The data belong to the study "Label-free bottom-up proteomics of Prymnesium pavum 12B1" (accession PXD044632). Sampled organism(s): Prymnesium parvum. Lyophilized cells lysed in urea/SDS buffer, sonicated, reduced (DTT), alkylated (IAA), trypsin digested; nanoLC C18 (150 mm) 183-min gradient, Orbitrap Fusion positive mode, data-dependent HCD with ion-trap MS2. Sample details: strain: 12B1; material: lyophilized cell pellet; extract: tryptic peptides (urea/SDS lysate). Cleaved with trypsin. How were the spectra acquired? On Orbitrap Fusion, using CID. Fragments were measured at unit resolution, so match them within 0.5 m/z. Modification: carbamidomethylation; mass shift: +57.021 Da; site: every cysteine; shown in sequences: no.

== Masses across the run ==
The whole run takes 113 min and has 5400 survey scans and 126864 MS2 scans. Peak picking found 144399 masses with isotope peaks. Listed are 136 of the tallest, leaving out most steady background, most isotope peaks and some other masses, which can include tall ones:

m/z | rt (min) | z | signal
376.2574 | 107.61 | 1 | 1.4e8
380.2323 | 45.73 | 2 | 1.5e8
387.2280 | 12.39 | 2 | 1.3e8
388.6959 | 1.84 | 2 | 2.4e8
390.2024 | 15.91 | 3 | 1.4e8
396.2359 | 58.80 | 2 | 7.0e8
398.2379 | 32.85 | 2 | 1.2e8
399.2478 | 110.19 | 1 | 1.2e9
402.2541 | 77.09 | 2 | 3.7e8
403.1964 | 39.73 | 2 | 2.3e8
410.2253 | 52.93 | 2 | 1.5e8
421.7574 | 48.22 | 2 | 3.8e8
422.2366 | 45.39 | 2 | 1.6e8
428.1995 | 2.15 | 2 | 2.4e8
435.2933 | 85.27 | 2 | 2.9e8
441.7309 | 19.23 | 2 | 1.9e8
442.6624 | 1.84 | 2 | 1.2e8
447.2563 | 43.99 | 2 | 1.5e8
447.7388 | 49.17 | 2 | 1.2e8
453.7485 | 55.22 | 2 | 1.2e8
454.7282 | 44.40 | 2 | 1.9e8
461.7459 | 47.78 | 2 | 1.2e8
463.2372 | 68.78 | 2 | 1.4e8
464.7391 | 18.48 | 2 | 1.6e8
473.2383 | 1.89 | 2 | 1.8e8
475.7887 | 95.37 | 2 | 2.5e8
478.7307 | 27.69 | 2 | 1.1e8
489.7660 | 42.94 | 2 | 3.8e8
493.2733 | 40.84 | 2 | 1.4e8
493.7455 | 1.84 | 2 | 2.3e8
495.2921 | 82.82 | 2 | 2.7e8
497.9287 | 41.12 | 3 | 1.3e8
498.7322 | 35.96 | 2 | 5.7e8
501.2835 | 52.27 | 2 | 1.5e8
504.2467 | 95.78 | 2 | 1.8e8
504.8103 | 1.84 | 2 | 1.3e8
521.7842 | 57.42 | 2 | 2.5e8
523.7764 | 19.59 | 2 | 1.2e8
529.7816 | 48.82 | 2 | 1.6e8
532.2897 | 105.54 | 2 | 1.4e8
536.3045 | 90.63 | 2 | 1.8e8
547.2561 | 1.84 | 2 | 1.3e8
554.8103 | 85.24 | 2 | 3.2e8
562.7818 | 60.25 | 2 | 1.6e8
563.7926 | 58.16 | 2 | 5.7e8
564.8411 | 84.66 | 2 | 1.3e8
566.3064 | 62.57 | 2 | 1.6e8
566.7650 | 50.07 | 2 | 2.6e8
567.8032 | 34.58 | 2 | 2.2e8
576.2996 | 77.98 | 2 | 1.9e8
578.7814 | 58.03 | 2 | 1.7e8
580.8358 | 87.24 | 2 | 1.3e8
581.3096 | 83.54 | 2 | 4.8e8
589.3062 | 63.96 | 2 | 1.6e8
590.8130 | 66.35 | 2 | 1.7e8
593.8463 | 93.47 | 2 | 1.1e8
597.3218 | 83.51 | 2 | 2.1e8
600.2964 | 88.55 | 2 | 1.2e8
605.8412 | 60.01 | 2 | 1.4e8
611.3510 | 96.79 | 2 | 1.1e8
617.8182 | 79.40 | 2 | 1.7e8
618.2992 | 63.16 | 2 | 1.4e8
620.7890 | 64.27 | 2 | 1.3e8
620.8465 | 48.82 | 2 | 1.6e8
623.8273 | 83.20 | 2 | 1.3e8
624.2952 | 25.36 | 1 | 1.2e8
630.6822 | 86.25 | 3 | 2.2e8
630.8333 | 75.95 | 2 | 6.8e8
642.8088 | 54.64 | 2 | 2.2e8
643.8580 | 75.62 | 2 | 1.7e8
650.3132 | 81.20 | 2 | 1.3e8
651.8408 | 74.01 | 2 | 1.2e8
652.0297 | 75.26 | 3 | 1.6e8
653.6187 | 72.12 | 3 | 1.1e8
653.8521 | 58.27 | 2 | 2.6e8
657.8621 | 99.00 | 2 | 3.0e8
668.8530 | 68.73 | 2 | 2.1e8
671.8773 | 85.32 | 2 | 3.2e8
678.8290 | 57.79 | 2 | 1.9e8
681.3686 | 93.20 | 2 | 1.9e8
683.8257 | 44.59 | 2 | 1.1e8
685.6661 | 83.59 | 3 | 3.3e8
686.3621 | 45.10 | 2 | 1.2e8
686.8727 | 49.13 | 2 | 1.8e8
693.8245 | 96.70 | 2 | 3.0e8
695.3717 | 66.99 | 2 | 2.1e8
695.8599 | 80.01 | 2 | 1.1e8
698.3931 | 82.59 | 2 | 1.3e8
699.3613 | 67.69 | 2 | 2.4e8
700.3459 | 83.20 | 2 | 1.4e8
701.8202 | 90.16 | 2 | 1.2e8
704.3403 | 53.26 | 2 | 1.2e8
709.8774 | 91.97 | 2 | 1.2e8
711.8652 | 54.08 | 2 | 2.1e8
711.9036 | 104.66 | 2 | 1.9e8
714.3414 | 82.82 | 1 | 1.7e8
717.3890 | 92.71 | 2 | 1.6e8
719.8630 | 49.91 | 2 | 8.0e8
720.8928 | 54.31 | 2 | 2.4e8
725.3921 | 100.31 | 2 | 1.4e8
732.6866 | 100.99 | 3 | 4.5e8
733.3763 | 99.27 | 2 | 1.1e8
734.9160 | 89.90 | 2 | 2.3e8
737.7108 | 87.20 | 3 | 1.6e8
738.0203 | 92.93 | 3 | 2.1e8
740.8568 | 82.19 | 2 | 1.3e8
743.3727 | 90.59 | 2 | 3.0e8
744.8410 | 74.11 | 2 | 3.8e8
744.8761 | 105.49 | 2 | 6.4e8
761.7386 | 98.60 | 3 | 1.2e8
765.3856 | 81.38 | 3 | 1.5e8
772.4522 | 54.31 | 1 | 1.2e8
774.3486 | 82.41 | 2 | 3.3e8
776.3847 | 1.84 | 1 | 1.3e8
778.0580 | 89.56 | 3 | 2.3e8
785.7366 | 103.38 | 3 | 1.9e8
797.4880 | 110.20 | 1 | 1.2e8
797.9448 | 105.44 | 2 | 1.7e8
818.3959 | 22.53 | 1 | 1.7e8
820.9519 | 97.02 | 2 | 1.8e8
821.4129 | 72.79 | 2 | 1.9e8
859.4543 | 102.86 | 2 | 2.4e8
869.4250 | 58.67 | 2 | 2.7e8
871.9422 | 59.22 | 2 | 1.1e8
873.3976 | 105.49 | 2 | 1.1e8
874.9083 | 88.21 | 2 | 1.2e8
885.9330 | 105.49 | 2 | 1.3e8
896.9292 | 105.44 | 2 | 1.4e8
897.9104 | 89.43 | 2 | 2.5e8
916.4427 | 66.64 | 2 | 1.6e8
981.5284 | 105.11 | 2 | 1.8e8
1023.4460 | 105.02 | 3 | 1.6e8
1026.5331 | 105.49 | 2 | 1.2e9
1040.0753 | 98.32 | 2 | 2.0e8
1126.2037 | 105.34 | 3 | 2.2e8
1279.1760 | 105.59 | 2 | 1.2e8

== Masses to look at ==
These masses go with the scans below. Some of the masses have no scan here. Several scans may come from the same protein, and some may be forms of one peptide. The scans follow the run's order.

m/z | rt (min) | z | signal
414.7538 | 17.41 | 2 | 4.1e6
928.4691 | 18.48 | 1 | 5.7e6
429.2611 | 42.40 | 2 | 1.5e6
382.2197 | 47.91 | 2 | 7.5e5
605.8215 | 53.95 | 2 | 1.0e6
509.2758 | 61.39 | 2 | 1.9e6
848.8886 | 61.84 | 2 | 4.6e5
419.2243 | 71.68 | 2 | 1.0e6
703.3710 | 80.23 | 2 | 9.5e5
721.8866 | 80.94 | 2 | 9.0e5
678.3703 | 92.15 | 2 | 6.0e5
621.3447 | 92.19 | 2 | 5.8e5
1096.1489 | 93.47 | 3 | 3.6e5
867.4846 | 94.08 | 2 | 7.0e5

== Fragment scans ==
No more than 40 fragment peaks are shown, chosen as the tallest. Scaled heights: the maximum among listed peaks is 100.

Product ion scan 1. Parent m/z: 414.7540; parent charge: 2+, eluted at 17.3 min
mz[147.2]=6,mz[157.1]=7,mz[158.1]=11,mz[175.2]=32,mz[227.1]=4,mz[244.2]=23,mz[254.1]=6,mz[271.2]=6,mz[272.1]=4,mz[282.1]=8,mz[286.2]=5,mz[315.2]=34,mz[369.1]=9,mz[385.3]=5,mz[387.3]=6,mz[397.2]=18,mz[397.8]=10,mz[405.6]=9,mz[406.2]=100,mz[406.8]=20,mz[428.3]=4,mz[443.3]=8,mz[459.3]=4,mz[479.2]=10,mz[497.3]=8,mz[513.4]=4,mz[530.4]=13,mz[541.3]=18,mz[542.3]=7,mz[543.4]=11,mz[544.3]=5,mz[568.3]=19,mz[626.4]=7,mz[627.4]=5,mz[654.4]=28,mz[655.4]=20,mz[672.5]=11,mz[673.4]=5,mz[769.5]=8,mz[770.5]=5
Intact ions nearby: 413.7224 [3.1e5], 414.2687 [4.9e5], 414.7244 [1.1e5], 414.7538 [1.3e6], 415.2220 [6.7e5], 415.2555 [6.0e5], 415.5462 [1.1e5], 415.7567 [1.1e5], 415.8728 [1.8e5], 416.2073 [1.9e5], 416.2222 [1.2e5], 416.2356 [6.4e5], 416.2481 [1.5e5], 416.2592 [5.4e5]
Labelled peaks: 158.1 y1-NH3 | 175.2 y1 | 286.2 b3 | 387.3 y3 | 406.2 precursor-H2O 2+ | 513.4 a5 | 541.3 b5 | 542.3 b5 isotope | 543.4 y4 | 544.3 y4 isotope | 626.4 a6 | 654.4 b6 | 672.5 y5 | 673.4 y5 isotope
Top hit: GVERVLR (60%); alternatively RSPLSLR (10%)
Protein: tRNA-dihydrouridine(16/17) synthase [NAD(P)(+)] (AB1Y20_015898, A0AB34JZ64), if the peptide is right

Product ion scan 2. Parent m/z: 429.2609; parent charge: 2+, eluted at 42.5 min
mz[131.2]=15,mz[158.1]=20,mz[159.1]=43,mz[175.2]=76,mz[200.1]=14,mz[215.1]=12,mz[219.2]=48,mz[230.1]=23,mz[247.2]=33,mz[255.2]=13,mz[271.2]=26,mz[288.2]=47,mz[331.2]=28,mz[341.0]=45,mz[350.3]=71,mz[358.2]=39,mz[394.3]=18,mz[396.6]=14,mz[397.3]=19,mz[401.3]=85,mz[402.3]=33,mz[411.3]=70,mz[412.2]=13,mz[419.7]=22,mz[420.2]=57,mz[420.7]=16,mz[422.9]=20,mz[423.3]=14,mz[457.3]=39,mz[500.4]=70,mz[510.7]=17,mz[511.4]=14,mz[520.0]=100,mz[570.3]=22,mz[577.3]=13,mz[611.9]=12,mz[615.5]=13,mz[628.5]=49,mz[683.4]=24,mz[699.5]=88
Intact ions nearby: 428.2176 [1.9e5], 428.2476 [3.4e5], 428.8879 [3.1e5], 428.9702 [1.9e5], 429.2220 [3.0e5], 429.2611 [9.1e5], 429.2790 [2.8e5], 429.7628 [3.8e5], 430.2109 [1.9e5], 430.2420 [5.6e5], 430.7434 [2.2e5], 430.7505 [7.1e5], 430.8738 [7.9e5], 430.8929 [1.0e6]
Labelled peaks: 131.2 a2 | 158.1 y1-NH3 | 159.1 b2 | 175.2 y1 | 230.1 b3 | 271.2 y2-NH3 | 288.2 y2 | 350.3 y6 2+ | 358.2 b4 | 401.3 y3 | 402.3 y3 isotope | 420.2 precursor-H2O 2+ | 457.3 b5 | 500.4 y4 | 570.3 b6 | 628.5 y5 | 683.4 b7 | 699.5 y6
Top hit: SAAQVILR (95%)
Protein: Aldehyde reductase (AB1Y20_022684, A0AB34JGK0)

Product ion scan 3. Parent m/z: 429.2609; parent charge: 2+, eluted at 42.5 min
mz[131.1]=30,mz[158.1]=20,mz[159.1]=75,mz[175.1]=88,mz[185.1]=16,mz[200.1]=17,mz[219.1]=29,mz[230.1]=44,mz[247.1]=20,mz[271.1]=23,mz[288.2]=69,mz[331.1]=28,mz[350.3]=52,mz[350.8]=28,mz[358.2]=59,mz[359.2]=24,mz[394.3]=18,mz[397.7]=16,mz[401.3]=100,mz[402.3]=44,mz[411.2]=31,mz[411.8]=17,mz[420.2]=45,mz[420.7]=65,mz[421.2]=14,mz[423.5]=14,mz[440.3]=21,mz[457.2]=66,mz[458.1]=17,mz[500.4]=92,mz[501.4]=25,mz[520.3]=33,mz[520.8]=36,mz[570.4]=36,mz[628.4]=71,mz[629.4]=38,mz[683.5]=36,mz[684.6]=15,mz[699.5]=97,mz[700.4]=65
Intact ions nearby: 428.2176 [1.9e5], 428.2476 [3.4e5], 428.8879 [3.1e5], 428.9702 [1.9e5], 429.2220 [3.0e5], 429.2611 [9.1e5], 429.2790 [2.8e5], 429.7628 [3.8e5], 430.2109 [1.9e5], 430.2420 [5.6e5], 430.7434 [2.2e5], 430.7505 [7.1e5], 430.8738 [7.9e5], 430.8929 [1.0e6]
The same precursor as scan 2 and at about the same time. Recurring here: that scan's b7, y1, y2, y3, y4, y5, y6 and y6 2+.
Labelled peaks: 131.1 a2 | 158.1 y1-NH3 | 159.1 b2 | 175.1 y1 | 230.1 b3 | 271.1 y2-NH3 | 288.2 y2 | 350.3 y6 2+ | 358.2 b4 | 401.3 y3 | 420.2 precursor-H2O 2+ | 440.3 b5-NH3 | 457.2 b5 | 458.1 b5 isotope | 500.4 y4 | 501.4 y4 isotope | 570.4 b6 | 628.4 y5 | 629.4 y5 isotope | 683.5 b7 | 684.6 b7 isotope | 699.5 y6
Top hit: SAAQVILR (90%)
Protein: Aldehyde reductase (AB1Y20_022684, A0AB34JGK0)

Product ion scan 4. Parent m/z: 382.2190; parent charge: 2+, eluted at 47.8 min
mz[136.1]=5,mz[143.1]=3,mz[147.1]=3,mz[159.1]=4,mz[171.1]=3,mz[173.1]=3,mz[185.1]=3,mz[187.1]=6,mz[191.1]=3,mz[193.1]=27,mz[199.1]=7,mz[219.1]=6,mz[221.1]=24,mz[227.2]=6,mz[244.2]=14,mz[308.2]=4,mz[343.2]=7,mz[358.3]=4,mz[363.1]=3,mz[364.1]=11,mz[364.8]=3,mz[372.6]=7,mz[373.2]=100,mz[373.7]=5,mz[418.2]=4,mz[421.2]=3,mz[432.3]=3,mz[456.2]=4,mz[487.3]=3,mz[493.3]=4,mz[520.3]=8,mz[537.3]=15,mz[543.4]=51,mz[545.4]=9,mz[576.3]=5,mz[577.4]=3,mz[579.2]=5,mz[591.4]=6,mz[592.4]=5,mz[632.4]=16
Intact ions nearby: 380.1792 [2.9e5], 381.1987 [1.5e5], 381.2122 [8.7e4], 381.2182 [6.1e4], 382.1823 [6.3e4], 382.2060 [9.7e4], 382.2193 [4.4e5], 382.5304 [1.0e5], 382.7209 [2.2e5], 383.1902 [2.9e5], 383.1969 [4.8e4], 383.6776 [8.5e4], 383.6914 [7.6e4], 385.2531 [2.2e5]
Labelled peaks: 136.1 immonium Y | 147.1 y1 | 193.1 a2 | 221.1 b2 | 227.2 y2-NH3 | 244.2 y2 | 308.2 b3 | 343.2 y3 | 373.2 precursor-H2O 2+ | 421.2 b4 | 520.3 b5 | 543.4 y5
Top hit: GYSLVPK (99%)
Protein: Aldehyde reductase (AB1Y20_022684, A0AB34JGK0)

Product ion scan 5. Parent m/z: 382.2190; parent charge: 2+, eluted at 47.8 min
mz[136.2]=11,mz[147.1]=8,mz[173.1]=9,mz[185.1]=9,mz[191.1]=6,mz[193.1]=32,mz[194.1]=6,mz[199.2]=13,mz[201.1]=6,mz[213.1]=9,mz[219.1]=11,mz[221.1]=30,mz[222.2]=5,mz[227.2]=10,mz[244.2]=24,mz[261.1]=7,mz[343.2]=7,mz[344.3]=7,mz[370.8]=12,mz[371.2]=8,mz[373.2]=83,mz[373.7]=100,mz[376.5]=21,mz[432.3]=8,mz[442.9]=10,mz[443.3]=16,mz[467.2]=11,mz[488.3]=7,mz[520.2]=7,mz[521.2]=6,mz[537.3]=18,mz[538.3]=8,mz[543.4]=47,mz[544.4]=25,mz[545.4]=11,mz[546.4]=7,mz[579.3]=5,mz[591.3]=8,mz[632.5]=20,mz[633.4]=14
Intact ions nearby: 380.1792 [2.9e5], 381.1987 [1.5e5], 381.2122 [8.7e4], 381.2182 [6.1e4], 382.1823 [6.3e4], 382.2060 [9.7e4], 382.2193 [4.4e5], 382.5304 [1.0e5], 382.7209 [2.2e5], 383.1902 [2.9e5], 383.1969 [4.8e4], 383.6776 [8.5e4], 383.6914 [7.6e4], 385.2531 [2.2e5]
The same precursor as scan 4 and at about the same time. The peaks in common include that scan's b2, b5, y1, y2, y3 and y5.
Labelled peaks: 136.2 immonium Y | 147.1 y1 | 193.1 a2 | 221.1 b2 | 227.2 y2-NH3 | 244.2 y2 | 343.2 y3 | 373.7 precursor-H2O 2+ | 520.2 b5 | 543.4 y5
Top hit: GYSLVPK (98%)
Protein: Aldehyde reductase (AB1Y20_022684, A0AB34JGK0)

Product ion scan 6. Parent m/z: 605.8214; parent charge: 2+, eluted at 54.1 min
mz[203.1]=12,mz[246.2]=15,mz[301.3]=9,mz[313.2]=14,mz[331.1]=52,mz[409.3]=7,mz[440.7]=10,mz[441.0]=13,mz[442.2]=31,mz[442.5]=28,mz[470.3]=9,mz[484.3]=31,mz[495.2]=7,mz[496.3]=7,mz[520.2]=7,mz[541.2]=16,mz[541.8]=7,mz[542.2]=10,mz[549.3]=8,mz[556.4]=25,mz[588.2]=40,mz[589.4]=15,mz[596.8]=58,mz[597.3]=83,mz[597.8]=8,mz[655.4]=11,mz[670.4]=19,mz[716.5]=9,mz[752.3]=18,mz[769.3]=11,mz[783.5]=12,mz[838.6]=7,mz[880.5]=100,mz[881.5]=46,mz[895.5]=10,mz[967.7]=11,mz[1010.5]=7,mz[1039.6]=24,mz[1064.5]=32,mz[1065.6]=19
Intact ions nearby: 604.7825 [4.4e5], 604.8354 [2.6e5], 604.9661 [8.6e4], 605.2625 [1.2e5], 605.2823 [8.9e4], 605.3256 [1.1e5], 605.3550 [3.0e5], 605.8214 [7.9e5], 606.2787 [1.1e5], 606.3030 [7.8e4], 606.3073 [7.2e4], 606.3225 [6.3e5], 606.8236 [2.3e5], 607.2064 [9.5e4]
Labelled peaks: 246.2 y2 | 313.2 b4-H2O | 331.1 b4 | 441.0 y8 2+ | 442.2 y4 | 484.3 y9 2+ | 541.2 b6 | 541.8 y10 2+ | 556.4 y5 | 597.3 precursor-H2O 2+ | 655.4 b7 | 670.4 y6 | 752.3 b8-NH3 | 769.3 b8 | 783.5 y7 | 880.5 y8 | 881.5 y8 isotope | 967.7 y9 | 1064.5 b11
Top hit: GADSPLNNPVVK (99%)
Protein: Aldehyde reductase (AB1Y20_022684, A0AB34JGK0)

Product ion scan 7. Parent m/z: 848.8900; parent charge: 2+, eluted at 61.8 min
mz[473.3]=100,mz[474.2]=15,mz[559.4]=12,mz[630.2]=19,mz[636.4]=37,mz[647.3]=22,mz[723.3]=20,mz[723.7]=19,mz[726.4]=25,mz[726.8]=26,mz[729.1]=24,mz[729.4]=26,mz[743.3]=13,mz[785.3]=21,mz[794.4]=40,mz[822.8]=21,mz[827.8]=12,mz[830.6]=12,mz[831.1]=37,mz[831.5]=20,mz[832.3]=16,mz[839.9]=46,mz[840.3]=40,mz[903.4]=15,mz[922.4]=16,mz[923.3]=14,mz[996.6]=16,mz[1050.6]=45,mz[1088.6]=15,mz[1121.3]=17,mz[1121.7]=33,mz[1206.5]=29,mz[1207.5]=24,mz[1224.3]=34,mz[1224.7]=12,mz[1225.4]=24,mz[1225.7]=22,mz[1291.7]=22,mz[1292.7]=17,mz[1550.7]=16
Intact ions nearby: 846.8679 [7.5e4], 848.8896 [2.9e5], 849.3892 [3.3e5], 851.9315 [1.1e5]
Labelled peaks: 473.3 y5 | 474.2 y5 isotope | 630.2 b6-NH3 | 636.4 y6 | 647.3 b6 | 723.3 y7 | 726.4 y14 2+ | 794.4 y8 | 839.9 precursor-H2O 2+ | 903.4 b8 | 922.4 y9 | 1050.6 y10 | 1121.7 y11 | 1206.5 b11-H2O | 1224.7 b11 | 1291.7 y13 | 1292.7 y13 isotope | 1550.7 b15
Top hit: NMCGLAQQASYPTGAK (99%)
Protein: a variant or close relative of Uncharacterized protein (AB1Y20_019565, A0AB34JW85)

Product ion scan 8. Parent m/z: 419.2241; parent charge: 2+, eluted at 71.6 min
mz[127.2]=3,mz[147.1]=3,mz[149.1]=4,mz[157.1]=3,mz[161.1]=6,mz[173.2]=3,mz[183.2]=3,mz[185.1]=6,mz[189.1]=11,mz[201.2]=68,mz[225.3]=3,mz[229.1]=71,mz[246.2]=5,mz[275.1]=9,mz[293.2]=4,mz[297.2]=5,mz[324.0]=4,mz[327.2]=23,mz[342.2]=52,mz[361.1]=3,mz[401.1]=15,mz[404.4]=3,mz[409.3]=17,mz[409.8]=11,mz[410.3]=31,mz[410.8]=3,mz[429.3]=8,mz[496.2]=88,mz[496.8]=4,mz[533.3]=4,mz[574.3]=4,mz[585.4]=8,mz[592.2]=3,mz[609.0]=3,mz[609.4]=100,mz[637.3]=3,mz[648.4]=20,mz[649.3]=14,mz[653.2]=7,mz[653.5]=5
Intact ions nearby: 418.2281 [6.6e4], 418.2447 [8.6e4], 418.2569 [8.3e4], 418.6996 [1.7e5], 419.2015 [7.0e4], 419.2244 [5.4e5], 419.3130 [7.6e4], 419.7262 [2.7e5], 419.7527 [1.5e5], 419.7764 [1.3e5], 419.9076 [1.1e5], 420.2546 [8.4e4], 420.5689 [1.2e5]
Labelled peaks: 157.1 y1-H2O | 201.2 a2 | 229.1 b2 | 246.2 y2 | 342.2 b3 | 409.3 y3 | 410.3 precursor-H2O 2+ | 429.3 b4 | 496.2 y4 | 574.3 b5-H2O | 609.4 y5
Top hit: DLLSYAR (95%)
Protein: Aldehyde reductase (AB1Y20_022684, A0AB34JGK0)

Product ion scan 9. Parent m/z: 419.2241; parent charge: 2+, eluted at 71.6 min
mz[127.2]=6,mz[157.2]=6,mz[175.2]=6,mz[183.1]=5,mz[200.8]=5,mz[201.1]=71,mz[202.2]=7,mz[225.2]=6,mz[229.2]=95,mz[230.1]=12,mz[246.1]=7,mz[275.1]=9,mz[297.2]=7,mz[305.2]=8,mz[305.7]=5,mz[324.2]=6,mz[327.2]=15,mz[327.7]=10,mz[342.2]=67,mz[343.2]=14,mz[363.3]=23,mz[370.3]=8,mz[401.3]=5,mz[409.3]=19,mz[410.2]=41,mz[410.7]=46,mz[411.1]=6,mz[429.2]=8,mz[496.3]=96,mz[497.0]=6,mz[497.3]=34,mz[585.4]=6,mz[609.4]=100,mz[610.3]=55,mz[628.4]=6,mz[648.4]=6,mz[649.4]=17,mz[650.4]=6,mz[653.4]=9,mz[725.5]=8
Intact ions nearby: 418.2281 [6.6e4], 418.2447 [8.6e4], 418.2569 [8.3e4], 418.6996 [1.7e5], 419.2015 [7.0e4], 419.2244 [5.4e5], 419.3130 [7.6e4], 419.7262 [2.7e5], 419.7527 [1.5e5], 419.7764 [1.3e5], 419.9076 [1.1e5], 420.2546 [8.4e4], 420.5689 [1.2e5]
The same precursor as scan 8 and at about the same time. Recurring here: that scan's b2, b3, b4, y2, y3, y4 and y5.
Labelled peaks: 157.2 y1-H2O | 175.2 y1 | 201.1 a2 | 229.2 b2 | 246.1 y2 | 305.2 y5 2+ | 324.2 b3-H2O | 342.2 b3 | 401.3 a4 | 409.3 y3 | 410.2 precursor-H2O 2+ | 429.2 b4 | 496.3 y4 | 609.4 y5
Top hit: DLLSYAR (99%)
Protein: Aldehyde reductase (AB1Y20_022684, A0AB34JGK0)

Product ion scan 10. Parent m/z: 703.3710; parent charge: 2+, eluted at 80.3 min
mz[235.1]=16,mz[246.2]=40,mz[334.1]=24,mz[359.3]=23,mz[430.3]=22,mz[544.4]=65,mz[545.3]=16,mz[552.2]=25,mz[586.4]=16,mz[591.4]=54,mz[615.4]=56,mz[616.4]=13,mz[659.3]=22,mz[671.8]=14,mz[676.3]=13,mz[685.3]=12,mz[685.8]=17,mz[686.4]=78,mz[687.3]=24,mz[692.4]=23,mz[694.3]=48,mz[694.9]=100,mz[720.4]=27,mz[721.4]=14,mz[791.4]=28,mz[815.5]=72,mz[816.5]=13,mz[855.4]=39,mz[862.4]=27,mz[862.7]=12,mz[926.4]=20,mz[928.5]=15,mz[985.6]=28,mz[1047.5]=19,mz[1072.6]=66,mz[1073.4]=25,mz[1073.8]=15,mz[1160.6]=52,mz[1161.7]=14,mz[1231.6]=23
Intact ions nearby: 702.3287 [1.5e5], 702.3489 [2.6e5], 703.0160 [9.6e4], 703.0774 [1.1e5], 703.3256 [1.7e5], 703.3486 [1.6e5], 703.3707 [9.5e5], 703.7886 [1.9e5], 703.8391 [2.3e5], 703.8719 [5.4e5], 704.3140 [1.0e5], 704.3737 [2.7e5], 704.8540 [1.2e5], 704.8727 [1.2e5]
Labelled peaks: 235.1 b2 | 246.2 y2 | 334.1 b3 | 359.3 y3 | 430.3 y4 | 544.4 y5 | 545.3 y5 isotope | 586.4 y12 2+ | 591.4 b6 | 615.4 y6 | 616.4 y6 isotope | 686.4 y7 | 687.3 y7 isotope | 692.4 a7 | 694.3 precursor-H2O 2+ | 720.4 b7 | 721.4 b7 isotope | 791.4 b8 | 815.5 y8 | 816.5 y8 isotope | 862.4 b9 | 928.5 y9 | 985.6 y10 | 1047.5 b11 | 1072.6 y11 | 1073.4 y11 isotope | 1160.6 b12 | 1161.7 b12 isotope | 1231.6 b13
Top hit: AYVSGLEAANALAR (99%)
Protein: Amine oxidase domain-containing protein (AB1Y20_009483, A0AB34K0F5)

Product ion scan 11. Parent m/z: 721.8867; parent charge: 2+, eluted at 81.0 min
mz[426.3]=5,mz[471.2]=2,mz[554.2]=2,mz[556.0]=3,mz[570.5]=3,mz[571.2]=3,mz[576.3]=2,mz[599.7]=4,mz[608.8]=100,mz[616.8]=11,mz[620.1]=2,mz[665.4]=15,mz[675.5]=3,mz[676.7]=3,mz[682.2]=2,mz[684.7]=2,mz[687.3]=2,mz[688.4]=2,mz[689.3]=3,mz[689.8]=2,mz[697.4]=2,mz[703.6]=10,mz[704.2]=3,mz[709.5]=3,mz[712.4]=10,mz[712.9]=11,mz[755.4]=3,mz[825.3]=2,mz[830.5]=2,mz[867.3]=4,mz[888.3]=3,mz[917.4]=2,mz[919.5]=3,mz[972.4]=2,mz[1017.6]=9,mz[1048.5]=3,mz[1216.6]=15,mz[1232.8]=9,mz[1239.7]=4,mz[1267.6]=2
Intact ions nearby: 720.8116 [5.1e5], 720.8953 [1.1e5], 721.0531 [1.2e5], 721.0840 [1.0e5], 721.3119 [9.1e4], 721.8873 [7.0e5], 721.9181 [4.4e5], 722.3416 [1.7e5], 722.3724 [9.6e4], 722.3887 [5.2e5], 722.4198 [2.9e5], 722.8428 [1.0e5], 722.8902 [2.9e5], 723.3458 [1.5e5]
Labelled peaks: 576.3 y6 | 608.8 y12 2+ | 665.4 y13 2+ | 675.5 y7 | 712.9 precursor-H2O 2+ | 919.5 y9 | 1048.5 y10 | 1216.6 y12 | 1239.7 b12
Top hit: ILPAEEDVTSAIGK (99%)
Protein: Aldehyde reductase (AB1Y20_022684, A0AB34JGK0)

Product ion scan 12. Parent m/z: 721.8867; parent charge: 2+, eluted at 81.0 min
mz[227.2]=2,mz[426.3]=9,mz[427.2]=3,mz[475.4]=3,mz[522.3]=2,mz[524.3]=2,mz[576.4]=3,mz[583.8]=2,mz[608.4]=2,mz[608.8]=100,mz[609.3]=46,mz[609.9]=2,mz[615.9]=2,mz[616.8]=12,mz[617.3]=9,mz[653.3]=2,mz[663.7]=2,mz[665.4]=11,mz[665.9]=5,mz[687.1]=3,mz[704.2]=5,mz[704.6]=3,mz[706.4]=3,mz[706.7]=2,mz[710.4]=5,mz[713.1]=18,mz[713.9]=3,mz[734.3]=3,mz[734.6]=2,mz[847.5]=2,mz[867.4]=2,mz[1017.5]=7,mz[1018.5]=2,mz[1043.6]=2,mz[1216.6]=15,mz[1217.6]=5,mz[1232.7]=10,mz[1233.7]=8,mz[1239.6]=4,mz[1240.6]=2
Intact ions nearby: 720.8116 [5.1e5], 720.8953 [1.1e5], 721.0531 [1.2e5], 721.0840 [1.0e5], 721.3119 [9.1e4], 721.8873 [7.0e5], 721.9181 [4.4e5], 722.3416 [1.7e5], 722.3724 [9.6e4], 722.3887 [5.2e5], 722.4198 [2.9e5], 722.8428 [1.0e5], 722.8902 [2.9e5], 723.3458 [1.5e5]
Same precursor as scan 11 and at about the same time. Shared peaks include that scan's b12, y6, y12, y12 2+ and y13 2+.
Labelled peaks: 227.2 b2 | 475.4 y5 | 524.3 b5 | 576.4 y6 | 608.8 y12 2+ | 653.3 b6 | 665.4 y13 2+ | 713.1 precursor-H2O 2+ | 867.4 b8 | 1216.6 y12 | 1217.6 y12 isotope | 1239.6 b12 | 1240.6 b12 isotope
Top hit: ILPAEEDVTSAIGK (99%)
Protein: Aldehyde reductase (AB1Y20_022684, A0AB34JGK0)

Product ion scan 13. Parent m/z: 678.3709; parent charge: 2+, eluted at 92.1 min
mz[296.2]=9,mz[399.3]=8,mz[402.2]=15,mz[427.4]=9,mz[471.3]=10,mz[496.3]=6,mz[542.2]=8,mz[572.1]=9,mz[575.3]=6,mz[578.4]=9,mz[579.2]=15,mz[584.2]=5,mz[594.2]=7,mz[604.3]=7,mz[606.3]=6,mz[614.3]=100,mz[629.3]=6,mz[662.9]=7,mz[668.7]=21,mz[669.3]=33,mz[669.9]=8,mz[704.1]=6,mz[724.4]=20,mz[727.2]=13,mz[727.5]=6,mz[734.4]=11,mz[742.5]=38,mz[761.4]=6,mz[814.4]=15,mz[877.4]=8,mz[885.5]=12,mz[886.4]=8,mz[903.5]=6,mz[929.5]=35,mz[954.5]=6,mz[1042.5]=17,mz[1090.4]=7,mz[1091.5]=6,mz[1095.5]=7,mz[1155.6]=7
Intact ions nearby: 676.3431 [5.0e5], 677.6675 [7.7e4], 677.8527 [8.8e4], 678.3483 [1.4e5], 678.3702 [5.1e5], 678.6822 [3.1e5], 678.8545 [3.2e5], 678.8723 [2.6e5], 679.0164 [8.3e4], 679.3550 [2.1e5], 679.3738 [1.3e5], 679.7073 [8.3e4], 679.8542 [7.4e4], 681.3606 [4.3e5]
Labelled peaks: 296.2 b3-H2O | 399.3 a4 | 402.2 y4 | 427.4 b4 | 542.2 b5 | 578.4 y11 2+ | 614.3 y6 | 629.3 b6 | 669.3 precursor-H2O 2+ | 724.4 b7-H2O | 727.2 y7 | 742.5 b7 | 814.4 y8 | 929.5 y9 | 954.5 b9 | 1042.5 y10 | 1155.6 y11
Top hit: VTLLDSLPDPTGK (99%)
Protein: Amine oxidase domain-containing protein (AB1Y20_009483, A0AB34K0F5)

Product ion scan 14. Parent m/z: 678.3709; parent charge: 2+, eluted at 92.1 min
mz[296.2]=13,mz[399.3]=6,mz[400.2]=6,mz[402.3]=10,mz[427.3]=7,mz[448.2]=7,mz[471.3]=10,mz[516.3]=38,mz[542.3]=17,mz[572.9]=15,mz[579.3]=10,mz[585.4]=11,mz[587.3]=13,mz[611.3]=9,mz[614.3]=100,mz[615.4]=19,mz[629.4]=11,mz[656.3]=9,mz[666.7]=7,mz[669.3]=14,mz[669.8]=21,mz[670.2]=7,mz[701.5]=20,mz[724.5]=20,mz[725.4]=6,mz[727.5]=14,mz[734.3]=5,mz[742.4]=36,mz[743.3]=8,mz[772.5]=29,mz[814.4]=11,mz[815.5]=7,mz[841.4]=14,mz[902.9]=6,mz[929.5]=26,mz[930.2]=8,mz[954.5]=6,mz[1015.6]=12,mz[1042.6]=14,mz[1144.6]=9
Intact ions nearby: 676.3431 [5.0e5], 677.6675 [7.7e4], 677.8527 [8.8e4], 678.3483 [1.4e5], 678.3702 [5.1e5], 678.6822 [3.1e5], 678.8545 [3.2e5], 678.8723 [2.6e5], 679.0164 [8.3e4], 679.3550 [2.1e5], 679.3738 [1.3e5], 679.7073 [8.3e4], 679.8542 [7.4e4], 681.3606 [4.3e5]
The same precursor as scan 13 and at about the same time. The peaks in common include scan 13's b7, b9, y4, y6, y7, y8, y9 and y10.
Labelled peaks: 296.2 b3-H2O | 399.3 a4 | 402.3 y4 | 427.3 b4 | 542.3 b5 | 611.3 b6-H2O | 614.3 y6 | 615.4 y6 isotope | 629.4 b6 | 669.3 precursor-H2O 2+ | 724.5 b7-H2O | 725.4 b7-H2O isotope | 727.5 y7 | 742.4 b7 | 743.3 b7 isotope | 814.4 y8 | 929.5 y9 | 954.5 b9 | 1042.6 y10
Top hit: VTLLDSLPDPTGK (99%)
Protein: Amine oxidase domain-containing protein (AB1Y20_009483, A0AB34K0F5)

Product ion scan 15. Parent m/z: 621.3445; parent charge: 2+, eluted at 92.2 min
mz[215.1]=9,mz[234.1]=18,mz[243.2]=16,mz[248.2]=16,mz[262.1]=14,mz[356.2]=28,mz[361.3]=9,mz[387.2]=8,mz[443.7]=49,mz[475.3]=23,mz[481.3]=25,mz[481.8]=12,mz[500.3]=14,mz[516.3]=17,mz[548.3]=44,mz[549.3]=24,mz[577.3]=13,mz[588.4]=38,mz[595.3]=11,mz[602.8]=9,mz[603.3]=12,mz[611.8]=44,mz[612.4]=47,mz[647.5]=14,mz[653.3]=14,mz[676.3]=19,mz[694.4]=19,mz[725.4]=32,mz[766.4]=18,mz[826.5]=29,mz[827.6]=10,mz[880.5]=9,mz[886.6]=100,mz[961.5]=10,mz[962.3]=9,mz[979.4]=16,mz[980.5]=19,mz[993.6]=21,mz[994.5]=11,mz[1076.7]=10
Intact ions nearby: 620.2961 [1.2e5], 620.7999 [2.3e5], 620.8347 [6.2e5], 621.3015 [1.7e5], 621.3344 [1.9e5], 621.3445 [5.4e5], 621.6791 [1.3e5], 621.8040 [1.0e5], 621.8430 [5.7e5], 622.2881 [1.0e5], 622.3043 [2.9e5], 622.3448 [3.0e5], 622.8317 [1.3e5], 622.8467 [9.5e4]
Labelled peaks: 215.1 a2 | 243.2 b2 | 356.2 b3 | 443.7 y8 2+ | 500.3 y9 2+ | 548.3 y4 | 577.3 b6-H2O | 595.3 b6 | 612.4 precursor-H2O 2+ | 647.5 y5 | 694.4 b7 | 886.6 y8
Top hit: ELLPAAVPEFR (90%)
Protein: Amine oxidase domain-containing protein (AB1Y20_009483, A0AB34K0F5)

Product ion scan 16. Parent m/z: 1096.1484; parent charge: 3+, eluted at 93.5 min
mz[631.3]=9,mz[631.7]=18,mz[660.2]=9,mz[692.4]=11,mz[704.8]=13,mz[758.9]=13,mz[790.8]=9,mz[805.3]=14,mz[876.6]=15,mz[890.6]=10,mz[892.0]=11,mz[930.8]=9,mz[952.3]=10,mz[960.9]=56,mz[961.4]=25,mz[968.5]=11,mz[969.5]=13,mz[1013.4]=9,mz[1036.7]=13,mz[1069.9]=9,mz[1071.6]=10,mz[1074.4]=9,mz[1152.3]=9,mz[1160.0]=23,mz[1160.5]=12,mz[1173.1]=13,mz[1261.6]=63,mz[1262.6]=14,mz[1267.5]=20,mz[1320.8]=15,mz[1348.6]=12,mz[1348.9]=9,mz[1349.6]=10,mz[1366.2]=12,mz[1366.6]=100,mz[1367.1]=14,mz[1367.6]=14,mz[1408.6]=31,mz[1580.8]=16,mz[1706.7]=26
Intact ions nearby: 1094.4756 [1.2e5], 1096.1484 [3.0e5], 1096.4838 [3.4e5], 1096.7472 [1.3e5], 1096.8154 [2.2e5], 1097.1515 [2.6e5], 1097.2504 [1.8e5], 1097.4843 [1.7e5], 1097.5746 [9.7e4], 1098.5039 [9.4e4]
Labelled peaks: 631.3 y12 2+ | 692.4 y7 | 704.8 y13 2+ | 790.8 y15 2+ | 805.3 y8 | 876.6 y9 | 960.9 y19 2+ | 968.5 b8 | 1013.4 b19 2+ | 1036.7 y10 | 1152.3 b10 | 1160.0 y23 2+ | 1261.6 y12 | 1262.6 y12 isotope | 1267.5 b11 | 1348.6 b12-H2O | 1366.6 b12 | 1408.6 y13 | 1580.8 y15 | 1706.7 b16
Top hit: CTGLFQTCPSDVPSGVTAM(+15.99)PQCALQDASGSK (90%)
Protein: a variant or close relative of Uncharacterized protein (AB1Y20_019565, A0AB34JW85)

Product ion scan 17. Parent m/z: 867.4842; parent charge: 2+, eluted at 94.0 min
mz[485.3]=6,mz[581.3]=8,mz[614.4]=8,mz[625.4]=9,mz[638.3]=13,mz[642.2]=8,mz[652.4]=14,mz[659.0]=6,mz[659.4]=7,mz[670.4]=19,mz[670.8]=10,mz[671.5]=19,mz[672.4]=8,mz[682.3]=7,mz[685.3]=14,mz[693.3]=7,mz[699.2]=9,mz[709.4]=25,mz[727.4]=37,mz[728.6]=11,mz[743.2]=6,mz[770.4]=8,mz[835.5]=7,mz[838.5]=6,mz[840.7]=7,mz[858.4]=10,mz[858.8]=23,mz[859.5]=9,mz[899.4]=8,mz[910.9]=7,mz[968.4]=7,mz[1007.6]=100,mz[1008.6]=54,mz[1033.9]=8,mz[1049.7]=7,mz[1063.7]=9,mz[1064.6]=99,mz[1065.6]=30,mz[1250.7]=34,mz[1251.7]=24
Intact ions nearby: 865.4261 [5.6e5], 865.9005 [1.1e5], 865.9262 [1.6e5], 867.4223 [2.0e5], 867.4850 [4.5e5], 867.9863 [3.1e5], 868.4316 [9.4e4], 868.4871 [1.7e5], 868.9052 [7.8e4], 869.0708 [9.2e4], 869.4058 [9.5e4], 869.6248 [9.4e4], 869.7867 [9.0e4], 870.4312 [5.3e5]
Labelled peaks: 652.4 b6-H2O | 670.4 b6 | 671.5 y7 | 672.4 y7 isotope | 682.3 y14 2+ | 709.4 b7-H2O | 727.4 b7 | 728.6 b7 isotope | 858.8 precursor-H2O 2+ | 1007.6 y11 | 1008.6 y11 isotope | 1063.7 b11 | 1064.6 y12 | 1065.6 y12 isotope | 1250.7 y13 | 1251.7 y13 isotope
Top hit: VLASLWGPPAAPVAASAR (90%)
Protein: Aldehyde reductase (AB1Y20_022684, A0AB34JGK0)

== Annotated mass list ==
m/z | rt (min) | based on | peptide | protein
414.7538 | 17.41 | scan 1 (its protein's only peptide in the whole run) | GVERVLR (uncertain) | tRNA-dihydrouridine(16/17) synthase [NAD(P)(+)] (A0AB34JZ64), if the peptide is right (rests on one peptide)
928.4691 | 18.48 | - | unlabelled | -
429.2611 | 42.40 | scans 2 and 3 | SAAQVILR | Aldehyde reductase (A0AB34JGK0)
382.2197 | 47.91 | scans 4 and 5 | GYSLVPK | Aldehyde reductase (A0AB34JGK0)
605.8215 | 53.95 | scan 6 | GADSPLNNPVVK | Aldehyde reductase (A0AB34JGK0)
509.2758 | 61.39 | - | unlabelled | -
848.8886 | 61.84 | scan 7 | NMCGLAQQASYPTGAK | a variant or close relative of Uncharacterized protein (A0AB34JW85)
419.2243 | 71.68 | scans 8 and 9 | DLLSYAR | Aldehyde reductase (A0AB34JGK0)
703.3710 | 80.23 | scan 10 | AYVSGLEAANALAR | Amine oxidase domain-containing protein (A0AB34K0F5)
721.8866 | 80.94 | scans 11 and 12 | ILPAEEDVTSAIGK | Aldehyde reductase (A0AB34JGK0)
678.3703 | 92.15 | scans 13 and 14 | VTLLDSLPDPTGK | Amine oxidase domain-containing protein (A0AB34K0F5)
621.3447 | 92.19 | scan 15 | ELLPAAVPEFR | Amine oxidase domain-containing protein (A0AB34K0F5)
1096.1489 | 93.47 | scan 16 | CTGLFQTCPSDVPSGVTAM(+15.99)PQCALQDASGSK | a variant or close relative of Uncharacterized protein (A0AB34JW85)
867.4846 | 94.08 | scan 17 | VLASLWGPPAAPVAASAR | Aldehyde reductase (A0AB34JGK0)

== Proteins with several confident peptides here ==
- Scans 2, 3, 4, 5, 6, 8, 9, 11, 12 and 17: 6 peptides of Aldehyde reductase (AB1Y20_022684, A0AB34JGK0). These scans cover residues 214-227, 360-377, 586-592, 641-652, 661-668 and 674-680 of its 732 residues.
- Scans 7 and 16: 2 peptides of Uncharacterized protein (AB1Y20_019565, A0AB34JW85) or of its close relatives.
- Scans 10, 13, 14 and 15: 3 peptides of Amine oxidase domain-containing protein (AB1Y20_009483, A0AB34K0F5). These scans cover residues 59-71, 460-470 and 531-544 of its 593 residues.